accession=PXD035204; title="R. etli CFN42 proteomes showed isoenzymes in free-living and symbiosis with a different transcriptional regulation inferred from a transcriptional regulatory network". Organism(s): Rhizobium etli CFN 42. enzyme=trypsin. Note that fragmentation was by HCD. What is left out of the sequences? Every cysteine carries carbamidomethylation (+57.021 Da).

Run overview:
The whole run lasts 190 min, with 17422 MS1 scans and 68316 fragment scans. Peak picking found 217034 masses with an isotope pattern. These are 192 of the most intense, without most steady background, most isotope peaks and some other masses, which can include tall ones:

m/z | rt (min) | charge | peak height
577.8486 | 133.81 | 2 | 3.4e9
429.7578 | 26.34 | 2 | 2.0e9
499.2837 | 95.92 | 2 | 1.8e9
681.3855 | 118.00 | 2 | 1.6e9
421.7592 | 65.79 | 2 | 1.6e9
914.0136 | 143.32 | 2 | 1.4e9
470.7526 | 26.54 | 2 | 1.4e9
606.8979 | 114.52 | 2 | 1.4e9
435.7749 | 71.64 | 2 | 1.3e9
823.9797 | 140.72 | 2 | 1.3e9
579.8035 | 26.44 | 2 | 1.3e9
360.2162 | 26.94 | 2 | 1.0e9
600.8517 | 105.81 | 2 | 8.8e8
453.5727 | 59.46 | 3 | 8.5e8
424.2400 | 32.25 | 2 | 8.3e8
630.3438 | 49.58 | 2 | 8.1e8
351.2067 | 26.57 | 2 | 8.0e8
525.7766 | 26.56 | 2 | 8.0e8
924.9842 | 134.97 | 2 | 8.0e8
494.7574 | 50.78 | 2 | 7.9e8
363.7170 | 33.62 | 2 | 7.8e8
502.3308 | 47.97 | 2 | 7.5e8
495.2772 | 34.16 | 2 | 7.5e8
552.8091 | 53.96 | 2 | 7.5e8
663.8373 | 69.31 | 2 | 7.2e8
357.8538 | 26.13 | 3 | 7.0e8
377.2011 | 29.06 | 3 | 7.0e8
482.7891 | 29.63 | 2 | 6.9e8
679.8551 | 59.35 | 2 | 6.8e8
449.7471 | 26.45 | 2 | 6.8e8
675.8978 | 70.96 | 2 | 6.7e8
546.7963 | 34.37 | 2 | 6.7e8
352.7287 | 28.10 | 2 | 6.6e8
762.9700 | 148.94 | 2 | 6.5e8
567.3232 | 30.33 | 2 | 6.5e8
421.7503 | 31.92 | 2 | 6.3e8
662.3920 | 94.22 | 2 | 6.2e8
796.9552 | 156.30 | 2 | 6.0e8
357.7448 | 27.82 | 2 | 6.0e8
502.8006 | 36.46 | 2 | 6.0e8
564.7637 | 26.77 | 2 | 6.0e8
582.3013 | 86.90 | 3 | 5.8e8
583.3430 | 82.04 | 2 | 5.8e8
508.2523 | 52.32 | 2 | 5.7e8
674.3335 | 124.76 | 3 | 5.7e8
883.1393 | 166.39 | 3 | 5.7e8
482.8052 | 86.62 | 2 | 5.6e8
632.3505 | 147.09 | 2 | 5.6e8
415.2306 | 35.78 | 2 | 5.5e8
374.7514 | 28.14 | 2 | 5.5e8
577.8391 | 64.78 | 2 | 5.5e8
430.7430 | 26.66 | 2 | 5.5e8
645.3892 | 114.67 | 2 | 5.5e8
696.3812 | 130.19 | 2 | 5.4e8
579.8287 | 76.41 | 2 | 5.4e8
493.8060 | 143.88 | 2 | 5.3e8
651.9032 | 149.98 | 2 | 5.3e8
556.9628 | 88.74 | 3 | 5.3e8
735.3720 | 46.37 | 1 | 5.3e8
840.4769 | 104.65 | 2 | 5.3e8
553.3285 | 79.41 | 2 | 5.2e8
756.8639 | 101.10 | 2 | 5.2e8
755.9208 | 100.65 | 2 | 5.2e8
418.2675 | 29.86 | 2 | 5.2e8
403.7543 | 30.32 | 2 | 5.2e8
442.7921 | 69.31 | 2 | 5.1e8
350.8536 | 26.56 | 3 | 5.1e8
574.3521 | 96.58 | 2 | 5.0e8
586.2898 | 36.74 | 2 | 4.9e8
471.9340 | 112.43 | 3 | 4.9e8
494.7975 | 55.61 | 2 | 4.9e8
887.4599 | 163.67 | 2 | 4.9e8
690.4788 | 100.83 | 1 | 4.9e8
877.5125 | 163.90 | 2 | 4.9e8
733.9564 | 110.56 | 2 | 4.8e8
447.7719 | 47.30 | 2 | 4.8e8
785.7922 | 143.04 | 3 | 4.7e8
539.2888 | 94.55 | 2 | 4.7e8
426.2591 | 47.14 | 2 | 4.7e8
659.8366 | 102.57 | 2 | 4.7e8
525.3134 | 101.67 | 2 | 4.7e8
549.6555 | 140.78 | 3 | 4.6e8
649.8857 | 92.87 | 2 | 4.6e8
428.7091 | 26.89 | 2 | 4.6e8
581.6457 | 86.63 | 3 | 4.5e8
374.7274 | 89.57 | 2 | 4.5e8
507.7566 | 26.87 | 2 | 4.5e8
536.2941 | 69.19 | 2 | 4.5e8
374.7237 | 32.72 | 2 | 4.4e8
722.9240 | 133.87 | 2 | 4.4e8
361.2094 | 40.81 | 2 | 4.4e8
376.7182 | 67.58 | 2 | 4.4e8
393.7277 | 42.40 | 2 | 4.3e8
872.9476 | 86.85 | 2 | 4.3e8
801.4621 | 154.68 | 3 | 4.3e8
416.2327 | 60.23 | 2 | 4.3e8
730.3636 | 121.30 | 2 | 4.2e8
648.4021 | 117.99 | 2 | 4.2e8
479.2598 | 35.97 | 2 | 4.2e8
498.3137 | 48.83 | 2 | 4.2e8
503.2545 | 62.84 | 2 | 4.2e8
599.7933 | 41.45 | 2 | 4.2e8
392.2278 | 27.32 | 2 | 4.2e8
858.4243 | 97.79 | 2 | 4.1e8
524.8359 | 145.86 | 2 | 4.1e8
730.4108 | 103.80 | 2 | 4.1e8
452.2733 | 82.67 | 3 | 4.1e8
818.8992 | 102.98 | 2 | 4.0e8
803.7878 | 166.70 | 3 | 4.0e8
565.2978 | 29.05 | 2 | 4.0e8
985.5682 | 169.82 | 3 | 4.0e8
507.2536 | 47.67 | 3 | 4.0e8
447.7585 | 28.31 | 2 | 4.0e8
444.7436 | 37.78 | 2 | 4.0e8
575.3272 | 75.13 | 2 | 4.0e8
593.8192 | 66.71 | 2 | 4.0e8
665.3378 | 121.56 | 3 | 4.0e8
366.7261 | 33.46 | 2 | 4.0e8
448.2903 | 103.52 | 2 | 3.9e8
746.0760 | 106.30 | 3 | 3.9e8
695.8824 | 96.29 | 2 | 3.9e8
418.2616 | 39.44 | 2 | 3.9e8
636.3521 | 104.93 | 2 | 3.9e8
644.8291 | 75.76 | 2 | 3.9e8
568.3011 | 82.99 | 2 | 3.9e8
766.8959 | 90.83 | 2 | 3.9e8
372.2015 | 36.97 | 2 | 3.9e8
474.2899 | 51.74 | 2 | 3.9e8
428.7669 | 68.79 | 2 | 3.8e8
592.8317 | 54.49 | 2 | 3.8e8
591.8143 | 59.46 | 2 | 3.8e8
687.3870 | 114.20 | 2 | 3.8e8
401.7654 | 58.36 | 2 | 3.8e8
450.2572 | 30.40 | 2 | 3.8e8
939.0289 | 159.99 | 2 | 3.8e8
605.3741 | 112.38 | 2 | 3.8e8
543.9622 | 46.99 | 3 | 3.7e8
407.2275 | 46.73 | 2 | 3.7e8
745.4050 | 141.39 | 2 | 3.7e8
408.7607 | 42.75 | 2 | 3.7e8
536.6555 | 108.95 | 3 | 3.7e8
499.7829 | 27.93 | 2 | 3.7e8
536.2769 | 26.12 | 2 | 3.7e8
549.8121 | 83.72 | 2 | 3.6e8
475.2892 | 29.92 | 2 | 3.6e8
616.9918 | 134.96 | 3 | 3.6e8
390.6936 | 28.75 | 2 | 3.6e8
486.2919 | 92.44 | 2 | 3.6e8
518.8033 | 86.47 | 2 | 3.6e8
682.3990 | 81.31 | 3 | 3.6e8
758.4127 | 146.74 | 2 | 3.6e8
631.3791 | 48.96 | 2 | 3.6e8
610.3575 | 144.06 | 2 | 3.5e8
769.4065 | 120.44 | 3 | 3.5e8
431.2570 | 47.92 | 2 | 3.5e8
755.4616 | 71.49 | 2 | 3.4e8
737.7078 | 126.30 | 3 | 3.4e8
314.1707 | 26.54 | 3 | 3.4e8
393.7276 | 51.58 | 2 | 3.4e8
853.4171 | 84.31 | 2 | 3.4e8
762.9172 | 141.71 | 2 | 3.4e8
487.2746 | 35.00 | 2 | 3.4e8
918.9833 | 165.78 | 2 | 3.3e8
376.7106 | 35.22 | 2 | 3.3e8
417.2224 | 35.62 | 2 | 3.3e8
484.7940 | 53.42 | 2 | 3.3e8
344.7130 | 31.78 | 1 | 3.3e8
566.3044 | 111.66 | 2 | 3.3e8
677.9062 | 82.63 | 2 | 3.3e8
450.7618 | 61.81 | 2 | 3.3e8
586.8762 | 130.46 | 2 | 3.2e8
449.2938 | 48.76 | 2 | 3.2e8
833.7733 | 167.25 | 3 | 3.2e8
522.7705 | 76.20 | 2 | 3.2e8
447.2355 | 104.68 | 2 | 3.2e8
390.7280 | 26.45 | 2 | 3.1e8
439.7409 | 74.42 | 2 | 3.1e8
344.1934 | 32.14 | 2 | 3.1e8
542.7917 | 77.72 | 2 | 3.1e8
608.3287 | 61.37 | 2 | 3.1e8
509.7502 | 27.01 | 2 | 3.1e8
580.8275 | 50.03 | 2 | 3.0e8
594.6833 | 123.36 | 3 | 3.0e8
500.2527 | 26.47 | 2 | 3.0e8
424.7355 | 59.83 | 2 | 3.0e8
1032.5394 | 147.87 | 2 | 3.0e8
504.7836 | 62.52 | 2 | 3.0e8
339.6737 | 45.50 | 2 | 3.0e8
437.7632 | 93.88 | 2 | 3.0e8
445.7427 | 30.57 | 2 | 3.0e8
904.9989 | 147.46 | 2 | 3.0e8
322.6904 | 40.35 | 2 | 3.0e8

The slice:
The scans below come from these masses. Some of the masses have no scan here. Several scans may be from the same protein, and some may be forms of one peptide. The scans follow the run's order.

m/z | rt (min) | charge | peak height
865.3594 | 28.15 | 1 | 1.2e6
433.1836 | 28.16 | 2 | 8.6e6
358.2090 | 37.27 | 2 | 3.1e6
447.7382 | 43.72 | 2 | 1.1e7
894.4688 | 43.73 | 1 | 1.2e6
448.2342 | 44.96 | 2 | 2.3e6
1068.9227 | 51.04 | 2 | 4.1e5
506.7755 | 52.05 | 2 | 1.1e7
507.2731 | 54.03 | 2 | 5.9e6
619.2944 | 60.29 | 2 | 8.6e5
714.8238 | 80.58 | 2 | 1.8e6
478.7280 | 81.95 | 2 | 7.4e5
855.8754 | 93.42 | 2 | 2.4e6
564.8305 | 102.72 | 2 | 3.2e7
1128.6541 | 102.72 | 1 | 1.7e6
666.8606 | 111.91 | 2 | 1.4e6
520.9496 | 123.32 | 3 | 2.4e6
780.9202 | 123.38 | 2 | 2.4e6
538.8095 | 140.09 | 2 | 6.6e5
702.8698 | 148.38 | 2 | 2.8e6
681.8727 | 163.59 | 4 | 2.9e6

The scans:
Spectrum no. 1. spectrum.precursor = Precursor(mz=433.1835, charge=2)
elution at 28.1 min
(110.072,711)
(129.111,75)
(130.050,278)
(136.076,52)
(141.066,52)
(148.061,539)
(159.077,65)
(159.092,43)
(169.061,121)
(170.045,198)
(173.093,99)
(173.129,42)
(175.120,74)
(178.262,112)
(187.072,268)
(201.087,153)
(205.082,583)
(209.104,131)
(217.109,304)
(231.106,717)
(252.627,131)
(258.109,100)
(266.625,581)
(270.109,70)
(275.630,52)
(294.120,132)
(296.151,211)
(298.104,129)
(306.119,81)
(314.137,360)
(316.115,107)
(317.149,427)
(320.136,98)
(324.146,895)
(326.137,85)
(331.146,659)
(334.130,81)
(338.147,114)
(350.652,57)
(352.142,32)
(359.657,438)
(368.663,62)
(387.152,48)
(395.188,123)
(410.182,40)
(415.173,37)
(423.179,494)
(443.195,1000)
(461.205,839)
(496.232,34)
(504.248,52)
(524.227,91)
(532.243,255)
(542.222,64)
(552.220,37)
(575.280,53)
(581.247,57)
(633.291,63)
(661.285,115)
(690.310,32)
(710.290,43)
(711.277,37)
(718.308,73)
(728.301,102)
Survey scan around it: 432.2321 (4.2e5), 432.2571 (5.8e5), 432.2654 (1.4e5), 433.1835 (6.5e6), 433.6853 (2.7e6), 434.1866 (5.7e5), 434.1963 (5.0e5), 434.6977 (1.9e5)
Peaks accounted for:
148.061 → y1
205.082 → y2
542.222 → y5
728.301 → y6
324.146 → b2
461.205 → b3
532.243 → b4
266.625 → b4^2+
661.285 → b5
331.146 → b5^2+
718.308 → b6
359.657 → b6^2+
130.050 → y1-H2O
187.072 → y2-H2O
316.115 → y3-H2O
387.152 → y4-H2O
710.290 → y6-H2O
443.195 → b3-H2O
350.652 → b6-H2O^2+
296.151 → a2
504.248 → a4
633.291 → a5
690.310 → a6
173.093 → internal AE-CO
201.087 → internal AE
209.104 → internal HA
258.109 → internal AEG
320.136 → internal HAE-H2O
338.147 → internal HAE
524.227 → internal WHAE
110.072 → immonium H
159.092 → immonium W
Best candidate: HWHAEGE
Conf.: 99%
Other contenders: nothing close

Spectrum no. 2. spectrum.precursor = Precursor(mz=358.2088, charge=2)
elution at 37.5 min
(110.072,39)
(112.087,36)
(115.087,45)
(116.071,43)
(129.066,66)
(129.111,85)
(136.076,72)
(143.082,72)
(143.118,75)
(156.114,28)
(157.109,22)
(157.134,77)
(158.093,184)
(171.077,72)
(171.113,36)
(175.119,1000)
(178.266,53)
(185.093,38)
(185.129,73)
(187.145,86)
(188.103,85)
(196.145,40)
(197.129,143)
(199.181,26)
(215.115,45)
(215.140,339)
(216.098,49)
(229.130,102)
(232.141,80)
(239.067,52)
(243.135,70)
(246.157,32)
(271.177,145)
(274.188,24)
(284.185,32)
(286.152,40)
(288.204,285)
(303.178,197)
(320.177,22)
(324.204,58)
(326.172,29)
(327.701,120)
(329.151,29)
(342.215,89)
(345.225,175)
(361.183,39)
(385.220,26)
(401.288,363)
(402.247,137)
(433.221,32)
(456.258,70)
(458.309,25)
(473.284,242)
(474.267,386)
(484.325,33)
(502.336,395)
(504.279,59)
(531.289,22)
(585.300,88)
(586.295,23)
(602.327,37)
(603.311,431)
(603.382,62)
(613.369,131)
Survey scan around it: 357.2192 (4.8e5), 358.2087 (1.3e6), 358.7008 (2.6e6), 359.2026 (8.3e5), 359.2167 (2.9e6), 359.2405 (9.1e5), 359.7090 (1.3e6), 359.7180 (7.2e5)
Peaks accounted for:
175.119 → y1
246.157 → y2
303.178 → y3
402.247 → y4
531.289 → y5
602.327 → y6
185.129 → b2
157.109 → y1-H2O
158.093 → y1-NH3
229.130 → y2-NH3
286.152 → y3-NH3
385.220 → y4-NH3
585.300 → y6-NH3
157.134 → a2
112.087 → immonium R-NH3
Best candidate: IAEVGAR
Conf.: 65%
Other contenders: IAGEIGR (25%)

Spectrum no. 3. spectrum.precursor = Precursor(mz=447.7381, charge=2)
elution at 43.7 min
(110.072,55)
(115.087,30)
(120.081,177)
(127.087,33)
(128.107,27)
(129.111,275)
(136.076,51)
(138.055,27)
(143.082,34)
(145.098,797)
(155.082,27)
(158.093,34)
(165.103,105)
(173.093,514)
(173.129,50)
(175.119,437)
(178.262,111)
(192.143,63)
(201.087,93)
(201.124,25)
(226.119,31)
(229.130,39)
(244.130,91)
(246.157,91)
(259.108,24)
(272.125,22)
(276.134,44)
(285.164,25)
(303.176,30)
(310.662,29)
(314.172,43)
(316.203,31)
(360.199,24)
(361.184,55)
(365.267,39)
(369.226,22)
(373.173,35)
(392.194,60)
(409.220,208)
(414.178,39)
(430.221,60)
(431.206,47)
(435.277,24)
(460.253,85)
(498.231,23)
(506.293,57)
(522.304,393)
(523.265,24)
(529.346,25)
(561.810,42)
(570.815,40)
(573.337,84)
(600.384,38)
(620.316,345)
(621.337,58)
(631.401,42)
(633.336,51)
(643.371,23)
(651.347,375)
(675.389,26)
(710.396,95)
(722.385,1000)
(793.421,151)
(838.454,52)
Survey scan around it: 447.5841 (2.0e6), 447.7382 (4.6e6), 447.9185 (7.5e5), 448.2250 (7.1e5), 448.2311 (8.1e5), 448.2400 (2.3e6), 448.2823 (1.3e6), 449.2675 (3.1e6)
Peaks accounted for:
175.119 → y1
246.157 → y2
409.220 → y3
522.304 → y4
651.347 → y5
722.385 → y6
793.421 → y7
173.093 → b2
244.130 → b3
373.173 → b4
158.093 → y1-NH3
229.130 → y2-NH3
392.194 → y3-NH3
633.336 → y5-H2O
155.082 → b2-H2O
226.119 → b3-H2O
145.098 → a2
115.087 → internal AA-CO
143.082 → internal AA
201.087 → internal AE
272.125 → internal AAE
314.172 → internal AEI
136.076 → immonium Y
Best candidate: TAAEIYAR
Conf.: 99%
Other contenders: nothing close

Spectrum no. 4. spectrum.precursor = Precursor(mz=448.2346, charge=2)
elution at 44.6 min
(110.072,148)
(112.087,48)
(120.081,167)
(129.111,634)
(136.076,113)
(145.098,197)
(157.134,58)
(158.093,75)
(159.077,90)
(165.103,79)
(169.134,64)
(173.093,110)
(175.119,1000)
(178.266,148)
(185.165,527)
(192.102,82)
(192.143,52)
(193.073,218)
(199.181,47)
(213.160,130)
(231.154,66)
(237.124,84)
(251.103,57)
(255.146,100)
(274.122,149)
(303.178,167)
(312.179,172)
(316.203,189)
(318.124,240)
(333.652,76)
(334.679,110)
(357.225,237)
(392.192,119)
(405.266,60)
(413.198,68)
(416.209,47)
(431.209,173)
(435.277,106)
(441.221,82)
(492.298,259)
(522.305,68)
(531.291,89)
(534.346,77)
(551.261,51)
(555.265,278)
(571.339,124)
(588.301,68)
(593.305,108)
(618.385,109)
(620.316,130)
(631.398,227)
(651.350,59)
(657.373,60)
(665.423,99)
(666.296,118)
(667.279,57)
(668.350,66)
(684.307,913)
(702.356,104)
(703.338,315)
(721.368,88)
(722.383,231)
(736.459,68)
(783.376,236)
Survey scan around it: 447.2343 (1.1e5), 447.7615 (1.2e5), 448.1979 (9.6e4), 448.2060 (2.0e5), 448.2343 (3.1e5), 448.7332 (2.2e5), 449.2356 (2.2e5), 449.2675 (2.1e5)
Peaks accounted for:
175.119 → y1
522.305 → y4
651.350 → y5
722.383 → y6
173.093 → b2
158.093 → y1-NH3
392.192 → y3-NH3
145.098 → a2
112.087 → immonium R-NH3
136.076 → immonium Y
Best candidate: TAAEIYAR with an M+1 precursor
Conf.: 90%
Other contenders: nothing close

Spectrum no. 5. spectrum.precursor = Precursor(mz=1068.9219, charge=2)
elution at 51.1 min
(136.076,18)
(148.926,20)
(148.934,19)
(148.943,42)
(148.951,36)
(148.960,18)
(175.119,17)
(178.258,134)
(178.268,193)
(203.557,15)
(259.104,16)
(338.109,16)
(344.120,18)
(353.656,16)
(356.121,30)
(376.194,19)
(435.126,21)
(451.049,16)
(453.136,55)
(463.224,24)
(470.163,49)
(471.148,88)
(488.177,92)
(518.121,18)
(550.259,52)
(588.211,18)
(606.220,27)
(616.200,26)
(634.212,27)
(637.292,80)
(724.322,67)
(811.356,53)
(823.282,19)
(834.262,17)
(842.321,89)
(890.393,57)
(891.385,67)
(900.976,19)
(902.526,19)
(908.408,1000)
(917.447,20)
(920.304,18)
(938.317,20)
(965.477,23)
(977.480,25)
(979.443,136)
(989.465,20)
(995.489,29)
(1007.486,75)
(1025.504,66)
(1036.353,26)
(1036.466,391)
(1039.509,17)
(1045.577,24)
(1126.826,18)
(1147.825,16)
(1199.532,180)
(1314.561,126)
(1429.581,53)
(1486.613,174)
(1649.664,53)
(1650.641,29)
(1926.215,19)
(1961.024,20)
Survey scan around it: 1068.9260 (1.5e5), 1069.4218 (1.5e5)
Peaks accounted for:
175.119 → y1
376.194 → y3
463.224 → y4
550.259 → y5
637.292 → y6
724.322 → y7
811.356 → y8
908.408 → y9
979.443 → y10
1036.466 → y11
1199.532 → y12
1314.561 → y13
1429.581 → y14
1486.613 → y15
1649.664 → y16
259.104 → b4
488.177 → b6
823.282 → b9
938.317 → b10
890.393 → y9-H2O
891.385 → y9-NH3
356.121 → b5-NH3
470.163 → b6-H2O
471.148 → b6-NH3
634.212 → b7-NH3
920.304 → b10-H2O
344.120 → internal GGND
136.076 → immonium Y
Best candidate: SGGGNDYGDDYGAPSSSSSSNR
Conf.: 99%
Other contenders: nothing close

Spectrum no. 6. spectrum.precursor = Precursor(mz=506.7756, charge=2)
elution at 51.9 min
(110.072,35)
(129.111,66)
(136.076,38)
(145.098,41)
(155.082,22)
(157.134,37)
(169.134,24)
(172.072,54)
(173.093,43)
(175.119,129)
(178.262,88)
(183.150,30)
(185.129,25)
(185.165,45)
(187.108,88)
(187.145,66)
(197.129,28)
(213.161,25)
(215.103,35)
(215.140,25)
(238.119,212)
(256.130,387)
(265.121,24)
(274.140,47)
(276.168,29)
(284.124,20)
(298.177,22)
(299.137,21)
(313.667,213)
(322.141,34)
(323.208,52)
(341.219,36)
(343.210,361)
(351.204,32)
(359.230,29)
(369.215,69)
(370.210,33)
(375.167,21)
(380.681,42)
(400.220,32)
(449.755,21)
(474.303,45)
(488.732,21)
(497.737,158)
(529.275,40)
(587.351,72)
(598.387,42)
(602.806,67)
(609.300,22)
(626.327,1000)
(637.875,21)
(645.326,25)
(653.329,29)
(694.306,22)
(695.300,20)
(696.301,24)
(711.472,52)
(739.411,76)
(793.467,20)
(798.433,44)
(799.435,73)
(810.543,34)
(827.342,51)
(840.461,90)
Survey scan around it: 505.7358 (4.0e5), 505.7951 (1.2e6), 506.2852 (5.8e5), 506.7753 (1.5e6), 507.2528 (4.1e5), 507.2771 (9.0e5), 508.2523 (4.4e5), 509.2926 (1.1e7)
Peaks accounted for:
175.119 → y1
343.210 → y3
529.275 → y5
626.327 → y6
313.667 → y6^2+
739.411 → y7
370.210 → y7^2+
840.461 → y8
173.093 → b2
274.140 → b3
609.300 → y6-NH3
155.082 → b2-H2O
256.130 → b3-H2O
369.215 → b4-H2O
145.098 → a2
187.145 → internal TL-CO
197.129 → internal TL-H2O
215.140 → internal TL
284.124 → internal PAD
Best candidate: ATTLPADPAR
Conf.: 99%
Other contenders: nothing close

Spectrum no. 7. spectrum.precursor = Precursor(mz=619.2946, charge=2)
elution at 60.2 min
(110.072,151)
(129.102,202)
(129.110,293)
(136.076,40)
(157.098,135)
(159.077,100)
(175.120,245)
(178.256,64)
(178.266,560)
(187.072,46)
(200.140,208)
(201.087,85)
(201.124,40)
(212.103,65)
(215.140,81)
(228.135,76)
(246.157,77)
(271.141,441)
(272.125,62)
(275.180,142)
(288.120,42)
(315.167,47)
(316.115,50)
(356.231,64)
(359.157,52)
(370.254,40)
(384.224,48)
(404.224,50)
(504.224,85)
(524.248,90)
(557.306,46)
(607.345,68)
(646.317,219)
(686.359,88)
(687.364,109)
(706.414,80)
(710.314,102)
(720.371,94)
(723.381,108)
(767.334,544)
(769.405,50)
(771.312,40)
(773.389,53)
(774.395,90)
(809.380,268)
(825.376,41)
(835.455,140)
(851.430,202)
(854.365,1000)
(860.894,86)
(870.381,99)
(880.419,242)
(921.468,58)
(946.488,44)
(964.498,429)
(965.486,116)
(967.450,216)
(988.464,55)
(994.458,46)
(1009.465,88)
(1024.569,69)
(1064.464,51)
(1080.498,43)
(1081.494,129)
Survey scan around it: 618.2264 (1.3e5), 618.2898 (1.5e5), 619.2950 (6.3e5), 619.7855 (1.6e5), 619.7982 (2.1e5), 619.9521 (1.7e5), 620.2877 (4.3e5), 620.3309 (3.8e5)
Peaks accounted for:
175.120 → y1
524.248 → y4
710.314 → y6
767.334 → y7
854.365 → y8
967.450 → y9
1081.494 → y10
157.098 → b2
271.141 → b3
384.224 → b4
1064.464 → y10-NH3
129.102 → a2
356.231 → a4
315.167 → internal NLS
136.076 → immonium Y
Best candidate: GVNLSGGEYGER
Conf.: 99%
Other contenders: nothing close
Likely co-fragmented peptide: ASAEAYGDDALR, 2+, precursor 619.79. Ions: b2 159.077, b4 359.157, y6 646.317, y7 809.380, y8 880.419, y9 1009.465, y10 1080.498

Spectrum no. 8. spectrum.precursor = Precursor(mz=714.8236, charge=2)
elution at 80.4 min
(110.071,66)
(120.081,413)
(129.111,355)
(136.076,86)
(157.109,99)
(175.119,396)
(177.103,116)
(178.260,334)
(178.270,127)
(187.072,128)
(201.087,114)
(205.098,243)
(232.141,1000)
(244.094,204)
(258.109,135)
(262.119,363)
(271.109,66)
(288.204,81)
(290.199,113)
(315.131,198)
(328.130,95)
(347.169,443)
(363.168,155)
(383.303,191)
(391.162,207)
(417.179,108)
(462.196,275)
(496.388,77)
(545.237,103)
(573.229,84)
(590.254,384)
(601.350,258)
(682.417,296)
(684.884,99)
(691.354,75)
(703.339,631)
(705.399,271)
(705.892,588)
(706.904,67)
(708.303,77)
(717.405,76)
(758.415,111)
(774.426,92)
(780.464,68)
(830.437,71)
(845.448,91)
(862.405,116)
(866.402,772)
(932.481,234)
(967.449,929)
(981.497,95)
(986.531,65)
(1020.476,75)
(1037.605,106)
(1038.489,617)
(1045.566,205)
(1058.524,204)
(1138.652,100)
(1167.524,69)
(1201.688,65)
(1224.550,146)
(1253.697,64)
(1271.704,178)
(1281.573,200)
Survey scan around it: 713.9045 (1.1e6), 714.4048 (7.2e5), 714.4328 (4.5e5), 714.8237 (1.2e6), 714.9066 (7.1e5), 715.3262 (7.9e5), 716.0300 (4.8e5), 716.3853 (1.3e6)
Peaks accounted for:
175.119 → y1
232.141 → y2
347.169 → y3
590.254 → y5
703.339 → y6
866.402 → y7
1038.489 → y9
1167.524 → y10
1224.550 → y11
1281.573 → y12
205.098 → b2
262.119 → b3
391.162 → b4
462.196 → b5
967.449 → b9
157.109 → y1-H2O
573.229 → y5-NH3
1020.476 → y9-H2O
545.237 → b6-H2O
708.303 → b7-H2O
177.103 → a2
363.168 → a4
187.072 → internal GE
201.087 → internal EA
244.094 → internal QD
258.109 → internal GEA
315.131 → internal GGEA
120.081 → immonium F
136.076 → immonium Y
Best candidate: FGGEATYIQDDGR
Conf.: 99%
Other contenders: nothing close

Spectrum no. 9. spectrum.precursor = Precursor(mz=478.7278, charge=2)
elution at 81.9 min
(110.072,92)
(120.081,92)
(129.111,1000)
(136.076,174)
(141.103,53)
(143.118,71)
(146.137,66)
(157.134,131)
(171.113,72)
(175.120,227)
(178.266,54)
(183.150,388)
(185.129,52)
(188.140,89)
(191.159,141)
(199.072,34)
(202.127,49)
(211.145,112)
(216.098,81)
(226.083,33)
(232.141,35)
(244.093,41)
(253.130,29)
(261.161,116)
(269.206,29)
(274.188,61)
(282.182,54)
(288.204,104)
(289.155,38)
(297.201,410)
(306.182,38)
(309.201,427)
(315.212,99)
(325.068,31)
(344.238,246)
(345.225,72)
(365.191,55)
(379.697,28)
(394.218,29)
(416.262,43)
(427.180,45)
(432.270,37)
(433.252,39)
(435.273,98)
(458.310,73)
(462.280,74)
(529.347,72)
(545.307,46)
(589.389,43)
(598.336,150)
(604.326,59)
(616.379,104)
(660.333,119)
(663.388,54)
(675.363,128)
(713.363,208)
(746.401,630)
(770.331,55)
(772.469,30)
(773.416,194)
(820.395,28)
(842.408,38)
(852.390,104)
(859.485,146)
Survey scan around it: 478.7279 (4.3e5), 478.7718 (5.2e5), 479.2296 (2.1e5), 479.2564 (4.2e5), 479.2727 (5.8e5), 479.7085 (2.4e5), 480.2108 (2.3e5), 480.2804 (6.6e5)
Peaks accounted for:
175.120 → y1
288.204 → y2
435.273 → y3
598.336 → y4
713.363 → y5
842.408 → y6
244.093 → b2
226.083 → b2-H2O
216.098 → a2
120.081 → immonium F
136.076 → immonium Y
Best candidate: NEDYFLR
Conf.: 99%
Other contenders: nothing close

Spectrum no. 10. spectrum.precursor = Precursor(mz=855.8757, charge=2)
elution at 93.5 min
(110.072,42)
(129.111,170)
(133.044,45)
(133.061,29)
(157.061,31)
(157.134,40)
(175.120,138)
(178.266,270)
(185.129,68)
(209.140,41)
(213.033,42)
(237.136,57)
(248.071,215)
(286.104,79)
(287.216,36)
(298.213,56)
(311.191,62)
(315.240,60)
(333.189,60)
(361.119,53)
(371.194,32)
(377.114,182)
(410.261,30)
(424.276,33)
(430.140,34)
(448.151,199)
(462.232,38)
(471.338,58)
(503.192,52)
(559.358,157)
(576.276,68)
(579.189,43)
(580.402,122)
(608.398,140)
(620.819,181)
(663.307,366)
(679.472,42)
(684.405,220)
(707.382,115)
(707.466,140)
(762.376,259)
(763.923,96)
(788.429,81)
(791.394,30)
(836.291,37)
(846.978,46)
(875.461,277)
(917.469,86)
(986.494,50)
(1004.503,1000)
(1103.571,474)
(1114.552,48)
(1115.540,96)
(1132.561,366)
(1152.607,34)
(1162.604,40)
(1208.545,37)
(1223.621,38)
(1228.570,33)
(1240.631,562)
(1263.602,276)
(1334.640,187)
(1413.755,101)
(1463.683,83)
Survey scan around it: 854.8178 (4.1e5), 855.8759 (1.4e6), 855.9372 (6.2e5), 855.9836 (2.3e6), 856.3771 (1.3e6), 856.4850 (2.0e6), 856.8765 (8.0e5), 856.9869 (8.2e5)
Peaks accounted for:
175.120 → y1
333.189 → y3
462.232 → y4
576.276 → y5
663.307 → y6
762.376 → y7
875.461 → y8
1004.503 → y9
1132.561 → y10
1263.602 → y11
1334.640 → y12
1463.683 → y13
248.071 → b2
377.114 → b3
448.151 → b4
579.189 → b5
836.291 → b7
986.494 → y9-H2O
1114.552 → y10-H2O
1115.540 → y10-NH3
430.140 → b4-H2O
361.119 → internal CEA
371.194 → internal QEL
133.044 → immonium C(cam)
Best candidate: SCEAMQELVSNESAR
Conf.: 99%
Other contenders: nothing close

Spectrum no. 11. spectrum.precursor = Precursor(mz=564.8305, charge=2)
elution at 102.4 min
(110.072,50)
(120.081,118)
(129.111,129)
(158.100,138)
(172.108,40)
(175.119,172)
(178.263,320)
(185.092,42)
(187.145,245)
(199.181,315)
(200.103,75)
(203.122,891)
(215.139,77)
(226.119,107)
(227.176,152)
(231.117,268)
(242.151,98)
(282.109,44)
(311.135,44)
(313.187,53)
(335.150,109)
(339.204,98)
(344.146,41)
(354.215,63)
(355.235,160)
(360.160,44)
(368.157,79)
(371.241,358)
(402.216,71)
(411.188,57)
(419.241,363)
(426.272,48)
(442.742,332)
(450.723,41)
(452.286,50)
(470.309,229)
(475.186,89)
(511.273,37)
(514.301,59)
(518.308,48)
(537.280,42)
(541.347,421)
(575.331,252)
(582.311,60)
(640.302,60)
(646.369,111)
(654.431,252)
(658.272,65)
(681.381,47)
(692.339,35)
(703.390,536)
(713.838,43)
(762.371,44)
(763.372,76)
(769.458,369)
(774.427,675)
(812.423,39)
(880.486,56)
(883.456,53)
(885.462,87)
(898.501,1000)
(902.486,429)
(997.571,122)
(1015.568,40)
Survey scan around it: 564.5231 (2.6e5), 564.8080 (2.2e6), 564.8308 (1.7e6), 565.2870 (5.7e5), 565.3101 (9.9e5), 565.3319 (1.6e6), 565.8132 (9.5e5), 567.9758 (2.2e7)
Peaks accounted for:
175.119 → y1
419.241 → y3
518.308 → y4
575.331 → y5
646.369 → y6
703.390 → y7
774.427 → y8
902.486 → y9
1015.568 → y10
227.176 → b2
355.235 → b3
426.272 → b4
402.216 → y3-NH3
885.462 → y9-NH3
199.181 → a2
200.103 → internal AGA
313.187 → internal LQA
120.081 → immonium F
Best candidate: LLQAGAGVPFR
Conf.: 99%
Other contenders: nothing close
Likely co-fragmented peptide: MVEDLAVPVR, 2+, precursor 564.81. Ions: b2 231.117, b3 360.160, y3 371.241, y4 470.309, b4 475.186, y5 541.347, y6 654.431, y7 769.458, y8 898.501, y9 997.571

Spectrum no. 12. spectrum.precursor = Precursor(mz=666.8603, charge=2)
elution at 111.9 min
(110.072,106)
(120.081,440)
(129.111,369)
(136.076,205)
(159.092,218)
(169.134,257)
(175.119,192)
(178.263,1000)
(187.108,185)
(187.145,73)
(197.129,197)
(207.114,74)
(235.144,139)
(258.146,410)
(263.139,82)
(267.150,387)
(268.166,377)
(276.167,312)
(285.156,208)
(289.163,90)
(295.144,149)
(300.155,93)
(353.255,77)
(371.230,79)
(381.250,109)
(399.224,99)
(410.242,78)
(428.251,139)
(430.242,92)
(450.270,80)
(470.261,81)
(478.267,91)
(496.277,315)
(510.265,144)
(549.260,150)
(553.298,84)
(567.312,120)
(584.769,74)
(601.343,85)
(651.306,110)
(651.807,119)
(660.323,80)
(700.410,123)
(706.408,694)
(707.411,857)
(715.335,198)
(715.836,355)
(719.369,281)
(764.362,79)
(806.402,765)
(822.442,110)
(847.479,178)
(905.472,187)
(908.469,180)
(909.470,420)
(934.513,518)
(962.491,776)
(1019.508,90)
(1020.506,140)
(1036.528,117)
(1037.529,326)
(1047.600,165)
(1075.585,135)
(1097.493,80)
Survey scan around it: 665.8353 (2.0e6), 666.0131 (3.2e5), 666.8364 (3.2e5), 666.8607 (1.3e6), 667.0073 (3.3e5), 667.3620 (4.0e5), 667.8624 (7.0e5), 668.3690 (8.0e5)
Peaks accounted for:
175.119 → y1
276.167 → y2
549.260 → y5
719.369 → y7
806.402 → y8
905.472 → y9
962.491 → y10
1075.585 → y11
258.146 → b3
371.230 → b4
428.251 → b5
410.242 → b5-H2O
Best candidate: SGLLGVSGISADTR
Conf.: 99%
Other contenders: nothing close

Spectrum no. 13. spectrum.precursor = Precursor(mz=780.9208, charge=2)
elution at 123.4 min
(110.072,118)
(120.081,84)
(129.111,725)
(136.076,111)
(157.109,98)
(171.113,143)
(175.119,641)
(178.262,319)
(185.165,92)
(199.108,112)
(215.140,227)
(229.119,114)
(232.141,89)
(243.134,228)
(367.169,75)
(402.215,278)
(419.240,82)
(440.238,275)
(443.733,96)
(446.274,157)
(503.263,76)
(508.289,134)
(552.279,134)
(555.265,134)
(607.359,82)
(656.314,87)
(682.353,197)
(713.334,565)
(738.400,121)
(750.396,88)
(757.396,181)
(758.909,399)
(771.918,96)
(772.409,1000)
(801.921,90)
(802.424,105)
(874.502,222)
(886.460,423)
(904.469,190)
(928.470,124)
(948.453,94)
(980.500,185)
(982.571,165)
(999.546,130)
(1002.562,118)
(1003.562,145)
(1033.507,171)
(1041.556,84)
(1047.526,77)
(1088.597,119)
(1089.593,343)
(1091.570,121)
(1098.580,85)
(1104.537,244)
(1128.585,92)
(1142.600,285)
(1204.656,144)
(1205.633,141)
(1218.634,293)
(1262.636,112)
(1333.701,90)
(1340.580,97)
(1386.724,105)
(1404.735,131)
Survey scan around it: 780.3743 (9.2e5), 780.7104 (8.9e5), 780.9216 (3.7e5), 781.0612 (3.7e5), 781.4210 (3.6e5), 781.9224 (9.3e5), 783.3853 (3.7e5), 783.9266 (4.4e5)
Peaks accounted for:
175.119 → y1
419.240 → y3
1091.570 → y9
1204.656 → y10
1333.701 → y11
1404.735 → y12
928.470 → b8
1041.556 → b9
1142.600 → b10
1386.724 → b12
157.109 → y1-H2O
402.215 → y3-NH3
503.263 → y4-NH3
771.918 → precursor-H2O^2+
772.409 → precursor-NH3^2+
120.081 → immonium F
Best candidate: RAEICLANITPFR
Conf.: 99%
Other contenders: nothing close

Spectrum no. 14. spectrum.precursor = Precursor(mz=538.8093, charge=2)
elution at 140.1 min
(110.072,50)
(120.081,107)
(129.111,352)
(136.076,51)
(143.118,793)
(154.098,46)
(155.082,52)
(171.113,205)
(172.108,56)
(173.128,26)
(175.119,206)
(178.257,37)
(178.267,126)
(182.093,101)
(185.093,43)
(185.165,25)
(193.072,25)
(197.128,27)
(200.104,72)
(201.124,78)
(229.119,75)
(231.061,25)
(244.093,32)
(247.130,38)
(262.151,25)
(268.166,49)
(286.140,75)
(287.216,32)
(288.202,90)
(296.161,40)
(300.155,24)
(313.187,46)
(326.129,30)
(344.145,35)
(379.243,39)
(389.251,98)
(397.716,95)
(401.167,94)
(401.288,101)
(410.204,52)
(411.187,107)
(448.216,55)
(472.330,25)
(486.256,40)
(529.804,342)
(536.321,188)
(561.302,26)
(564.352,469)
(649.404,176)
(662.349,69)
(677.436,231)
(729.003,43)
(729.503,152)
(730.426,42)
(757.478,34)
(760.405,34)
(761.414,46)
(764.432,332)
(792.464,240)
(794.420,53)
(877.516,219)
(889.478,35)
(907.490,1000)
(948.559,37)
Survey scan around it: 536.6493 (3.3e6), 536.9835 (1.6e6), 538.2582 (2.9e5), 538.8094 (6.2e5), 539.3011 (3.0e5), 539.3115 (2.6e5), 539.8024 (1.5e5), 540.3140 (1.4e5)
Peaks accounted for:
175.119 → y1
288.202 → y2
389.251 → y3
536.321 → y4
649.404 → y5
764.432 → y6
877.516 → y7
948.559 → y8
200.104 → b2
313.187 → b3
182.093 → b2-H2O
296.161 → b3-NH3
410.204 → b4-H2O
411.187 → b4-NH3
172.108 → a2
529.804 → precursor-H2O^2+
300.155 → internal AID
120.081 → immonium F
Best candidate: QAIDLFTLR
Conf.: 99%
Other contenders: nothing close
Likely co-fragmented peptide: GIDDIYLLR, 2+, precursor 539.30. Ions: b2 171.113, b3 286.140, b4 401.167, y3 401.288, y4 564.352, y5 677.436, y6 792.464, y7 907.490

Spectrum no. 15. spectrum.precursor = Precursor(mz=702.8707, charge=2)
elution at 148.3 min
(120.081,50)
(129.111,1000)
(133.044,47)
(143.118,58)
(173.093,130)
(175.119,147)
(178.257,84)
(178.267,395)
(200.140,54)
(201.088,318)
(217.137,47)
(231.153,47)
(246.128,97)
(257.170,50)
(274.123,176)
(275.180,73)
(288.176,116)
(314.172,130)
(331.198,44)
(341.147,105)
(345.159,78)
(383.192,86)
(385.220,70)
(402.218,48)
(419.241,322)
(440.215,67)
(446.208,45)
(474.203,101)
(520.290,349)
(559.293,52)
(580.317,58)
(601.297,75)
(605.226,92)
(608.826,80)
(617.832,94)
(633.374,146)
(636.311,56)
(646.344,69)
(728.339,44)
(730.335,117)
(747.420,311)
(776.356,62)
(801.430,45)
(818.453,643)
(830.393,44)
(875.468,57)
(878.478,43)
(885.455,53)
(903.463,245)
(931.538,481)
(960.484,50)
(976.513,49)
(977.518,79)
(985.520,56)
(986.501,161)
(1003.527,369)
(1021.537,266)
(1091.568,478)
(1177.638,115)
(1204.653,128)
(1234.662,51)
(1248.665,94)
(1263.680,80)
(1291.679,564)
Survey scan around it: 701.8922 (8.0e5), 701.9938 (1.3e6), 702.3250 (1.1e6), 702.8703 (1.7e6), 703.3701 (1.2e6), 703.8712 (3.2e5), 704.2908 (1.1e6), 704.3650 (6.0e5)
Compared with scan 13, the neutral mass is about 156.10 Da lighter. The peaks in common include that scan's y1, y3, y9 and y10. Moved by the same mass: that scan's b9 to 885.455 (b8 here), b10 to 986.501 (b9 here).
Peaks accounted for:
175.119 → y1
419.241 → y3
520.290 → y4
633.374 → y5
747.420 → y6
818.453 → y7
931.538 → y8
1091.568 → y9
1204.653 → y10
201.088 → b2
314.172 → b3
474.203 → b4
885.455 → b8
986.501 → b9
402.218 → y3-NH3
801.430 → y7-NH3
173.093 → a2
446.208 → a4
246.128 → internal IC-CO
274.123 → internal IC
345.159 → internal CLA
120.081 → immonium F
133.044 → immonium C(cam)
Best candidate: AEICLANITPFR
Conf.: 99%
Other contenders: nothing close

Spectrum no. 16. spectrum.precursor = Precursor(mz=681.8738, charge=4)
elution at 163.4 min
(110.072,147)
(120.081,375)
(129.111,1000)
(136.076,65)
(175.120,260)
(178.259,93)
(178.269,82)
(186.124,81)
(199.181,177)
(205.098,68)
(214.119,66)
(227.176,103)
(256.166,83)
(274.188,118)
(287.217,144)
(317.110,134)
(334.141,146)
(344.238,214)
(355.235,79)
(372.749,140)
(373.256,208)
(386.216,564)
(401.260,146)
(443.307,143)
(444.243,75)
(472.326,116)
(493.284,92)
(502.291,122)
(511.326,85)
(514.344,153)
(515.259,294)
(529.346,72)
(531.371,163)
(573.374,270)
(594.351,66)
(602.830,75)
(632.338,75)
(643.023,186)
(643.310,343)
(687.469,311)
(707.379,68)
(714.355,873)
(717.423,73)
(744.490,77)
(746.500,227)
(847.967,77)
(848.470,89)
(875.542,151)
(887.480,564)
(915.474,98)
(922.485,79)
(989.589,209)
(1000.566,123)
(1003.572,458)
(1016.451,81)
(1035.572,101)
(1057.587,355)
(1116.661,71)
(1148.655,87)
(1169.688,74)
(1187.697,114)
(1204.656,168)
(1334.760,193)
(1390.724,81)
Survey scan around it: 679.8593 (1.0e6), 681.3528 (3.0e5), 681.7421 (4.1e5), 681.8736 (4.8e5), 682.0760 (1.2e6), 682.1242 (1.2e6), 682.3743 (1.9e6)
Peaks accounted for: nothing assigned
Best candidate: unknown

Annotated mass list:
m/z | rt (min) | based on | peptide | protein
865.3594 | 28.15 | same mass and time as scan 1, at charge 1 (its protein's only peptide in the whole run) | HWHAEGE | Hypothetical conserved protein (Q2K5I0) (rests on one peptide)
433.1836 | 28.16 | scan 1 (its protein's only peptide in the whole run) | HWHAEGE | Hypothetical conserved protein (Q2K5I0) (rests on one peptide)
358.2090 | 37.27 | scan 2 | IAEVGAR (uncertain) | -
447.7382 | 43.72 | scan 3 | TAAEIYAR | Nucleoside 2-deoxyribosyltransferase protein (Q2K9H8)
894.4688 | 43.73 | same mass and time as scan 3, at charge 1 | TAAEIYAR | Nucleoside 2-deoxyribosyltransferase protein (Q2K9H8)
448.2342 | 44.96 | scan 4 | TAAEIYAR with an M+1 precursor | Nucleoside 2-deoxyribosyltransferase protein (Q2K9H8)
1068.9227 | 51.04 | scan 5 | SGGGNDYGDDYGAPSSSSSSNR | ssb
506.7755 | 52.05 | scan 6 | ATTLPADPAR | Nucleoside 2-deoxyribosyltransferase protein (Q2K9H8)
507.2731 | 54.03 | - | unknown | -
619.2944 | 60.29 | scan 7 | GVNLSGGEYGER | egl
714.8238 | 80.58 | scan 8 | FGGEATYIQDDGR | Hypothetical conserved protein (Q2K7R9) (or a close relative)
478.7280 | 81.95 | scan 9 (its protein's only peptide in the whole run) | NEDYFLR | mocD (rests on one peptide)
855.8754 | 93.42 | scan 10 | SCEAMQELVSNESAR | Hypothetical conserved protein (Q2K7R9)
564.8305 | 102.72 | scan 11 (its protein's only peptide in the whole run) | LLQAGAGVPFR | Probable sugar ABC transporter, substrate-binding protein (Q2JZJ7) (rests on one peptide)
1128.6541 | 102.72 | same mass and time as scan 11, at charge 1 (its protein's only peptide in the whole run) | LLQAGAGVPFR | Probable sugar ABC transporter, substrate-binding protein (Q2JZJ7) (rests on one peptide)
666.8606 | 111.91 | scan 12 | SGLLGVSGISADTR | ackA
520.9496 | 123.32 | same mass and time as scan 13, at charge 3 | RAEICLANITPFR | Nucleoside 2-deoxyribosyltransferase protein (Q2K9H8)
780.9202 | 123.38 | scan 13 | RAEICLANITPFR | Nucleoside 2-deoxyribosyltransferase protein (Q2K9H8)
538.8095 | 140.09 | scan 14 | QAIDLFTLR | ackA
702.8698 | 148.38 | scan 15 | AEICLANITPFR | Nucleoside 2-deoxyribosyltransferase protein (Q2K9H8)
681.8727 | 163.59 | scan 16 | unknown | -

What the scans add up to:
- Scans 3, 4, 6, 13 and 15: 4 peptides of Nucleoside 2-deoxyribosyltransferase protein (RHE_CH01713, Q2K9H8). These scans cover residues 49-56, 63-75 and 161-170 of its 187 residues.
- Scans 8 and 10: 2 peptides of Hypothetical conserved protein (RHE_CH02337, Q2K7R9). These scans cover residues 93-105 and 175-189 of its 228 residues. 1 of the peptides could also come from a close relative.
- Scans 12 and 14: 2 peptides of Acetate kinase (ackA, Q2K4N8). These scans cover residues 270-283 and 295-303 of its 392 residues.